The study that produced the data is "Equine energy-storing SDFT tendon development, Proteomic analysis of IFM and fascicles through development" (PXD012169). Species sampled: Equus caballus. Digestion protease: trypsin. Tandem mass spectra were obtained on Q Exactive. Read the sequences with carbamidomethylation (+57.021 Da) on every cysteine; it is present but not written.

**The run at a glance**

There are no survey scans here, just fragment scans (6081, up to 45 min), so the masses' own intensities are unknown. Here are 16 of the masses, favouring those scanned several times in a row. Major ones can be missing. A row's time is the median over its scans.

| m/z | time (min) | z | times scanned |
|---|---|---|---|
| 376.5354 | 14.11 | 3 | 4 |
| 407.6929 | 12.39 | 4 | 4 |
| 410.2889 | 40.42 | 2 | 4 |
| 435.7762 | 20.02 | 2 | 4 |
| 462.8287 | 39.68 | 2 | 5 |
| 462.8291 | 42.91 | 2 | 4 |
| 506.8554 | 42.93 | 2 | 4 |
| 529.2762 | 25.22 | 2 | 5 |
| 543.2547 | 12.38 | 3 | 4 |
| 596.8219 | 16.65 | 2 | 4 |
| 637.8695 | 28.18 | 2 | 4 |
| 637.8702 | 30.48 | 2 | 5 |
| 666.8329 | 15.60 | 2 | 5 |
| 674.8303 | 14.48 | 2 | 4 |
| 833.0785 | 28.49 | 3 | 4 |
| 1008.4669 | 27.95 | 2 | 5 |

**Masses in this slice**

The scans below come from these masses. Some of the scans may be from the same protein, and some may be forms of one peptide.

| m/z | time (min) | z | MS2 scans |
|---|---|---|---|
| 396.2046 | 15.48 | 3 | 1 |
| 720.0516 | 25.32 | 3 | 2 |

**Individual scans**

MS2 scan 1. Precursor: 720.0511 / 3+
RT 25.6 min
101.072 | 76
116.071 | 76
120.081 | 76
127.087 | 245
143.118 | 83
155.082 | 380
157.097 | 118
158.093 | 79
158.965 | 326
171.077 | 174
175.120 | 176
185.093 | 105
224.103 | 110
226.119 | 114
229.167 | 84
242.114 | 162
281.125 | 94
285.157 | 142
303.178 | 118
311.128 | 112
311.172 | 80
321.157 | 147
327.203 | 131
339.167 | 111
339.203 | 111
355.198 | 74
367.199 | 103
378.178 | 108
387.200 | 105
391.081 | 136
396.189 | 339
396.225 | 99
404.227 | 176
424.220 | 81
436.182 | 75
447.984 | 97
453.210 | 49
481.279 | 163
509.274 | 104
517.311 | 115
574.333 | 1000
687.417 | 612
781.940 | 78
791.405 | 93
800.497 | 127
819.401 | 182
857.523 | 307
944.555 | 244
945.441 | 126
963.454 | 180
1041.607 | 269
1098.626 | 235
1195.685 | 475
Possible peptides: no peptide assigned

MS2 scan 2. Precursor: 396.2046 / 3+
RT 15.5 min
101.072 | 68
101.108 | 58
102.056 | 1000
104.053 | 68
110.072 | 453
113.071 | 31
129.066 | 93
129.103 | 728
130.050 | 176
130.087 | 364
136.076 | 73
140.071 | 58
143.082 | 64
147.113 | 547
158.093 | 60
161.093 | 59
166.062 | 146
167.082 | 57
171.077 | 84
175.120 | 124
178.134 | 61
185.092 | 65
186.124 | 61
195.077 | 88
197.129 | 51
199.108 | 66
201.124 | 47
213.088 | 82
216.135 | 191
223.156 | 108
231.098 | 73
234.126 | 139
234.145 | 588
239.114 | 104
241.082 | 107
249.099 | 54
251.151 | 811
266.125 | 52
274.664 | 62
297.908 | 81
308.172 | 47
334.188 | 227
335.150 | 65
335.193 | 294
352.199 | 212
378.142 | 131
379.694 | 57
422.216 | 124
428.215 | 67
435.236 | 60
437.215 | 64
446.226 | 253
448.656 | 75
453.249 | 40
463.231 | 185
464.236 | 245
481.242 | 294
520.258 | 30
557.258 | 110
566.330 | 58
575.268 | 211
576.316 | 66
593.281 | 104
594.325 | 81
Possible peptides:
  LHTELEETSK (99%)
Fragment ions:
| m/z | ion |
|---|---|
| 101.108 | immonium K |
| 102.056 | immonium E |
| 110.072 | immonium H |
| 129.103 | y1-18 |
| 130.087 | y1-17 |
| 147.113 | y1 |
| 213.088 | internal TE-18 |
| 216.135 | y2-18 |
| 223.156 | a2 |
| 231.098 | internal TE |
| 234.145 | y2 |
| 239.114 | internal HT |
| 251.151 | b2 |
| 334.188 | b3-18 |
| 335.193 | y3 |
| 352.199 | b3 |
| 446.226 | y4-18 |
| 453.249 | a4 |
| 463.231 | b4-18 |
| 464.236 | y4 |
| 481.242 | b4 |
| 566.330 | a5 |
| 575.268 | y5-18 |
| 576.316 | b5-18 |
| 593.281 | y5 |
| 594.325 | b5 |

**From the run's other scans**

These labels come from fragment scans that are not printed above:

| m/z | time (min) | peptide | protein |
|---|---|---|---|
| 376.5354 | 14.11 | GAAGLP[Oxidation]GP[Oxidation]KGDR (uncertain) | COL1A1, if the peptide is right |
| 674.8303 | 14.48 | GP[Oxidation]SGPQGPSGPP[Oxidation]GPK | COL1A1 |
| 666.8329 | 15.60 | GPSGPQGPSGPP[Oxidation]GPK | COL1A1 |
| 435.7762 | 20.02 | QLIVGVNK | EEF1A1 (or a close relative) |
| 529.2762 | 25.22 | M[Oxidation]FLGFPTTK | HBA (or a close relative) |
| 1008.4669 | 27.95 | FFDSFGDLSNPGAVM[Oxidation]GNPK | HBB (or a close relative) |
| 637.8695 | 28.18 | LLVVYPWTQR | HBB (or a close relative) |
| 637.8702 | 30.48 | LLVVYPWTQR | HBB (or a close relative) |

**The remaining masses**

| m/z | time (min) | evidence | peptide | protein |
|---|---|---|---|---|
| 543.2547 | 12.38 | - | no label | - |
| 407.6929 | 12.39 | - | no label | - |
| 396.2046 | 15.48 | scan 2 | LHTELEETSK | LMNB2 |
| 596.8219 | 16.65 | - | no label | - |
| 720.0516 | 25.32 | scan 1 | no label | - |
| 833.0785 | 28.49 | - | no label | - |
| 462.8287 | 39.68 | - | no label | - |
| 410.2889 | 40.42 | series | probably a PEG-type polymer or detergent, in a series with steps of C2H4O | - |
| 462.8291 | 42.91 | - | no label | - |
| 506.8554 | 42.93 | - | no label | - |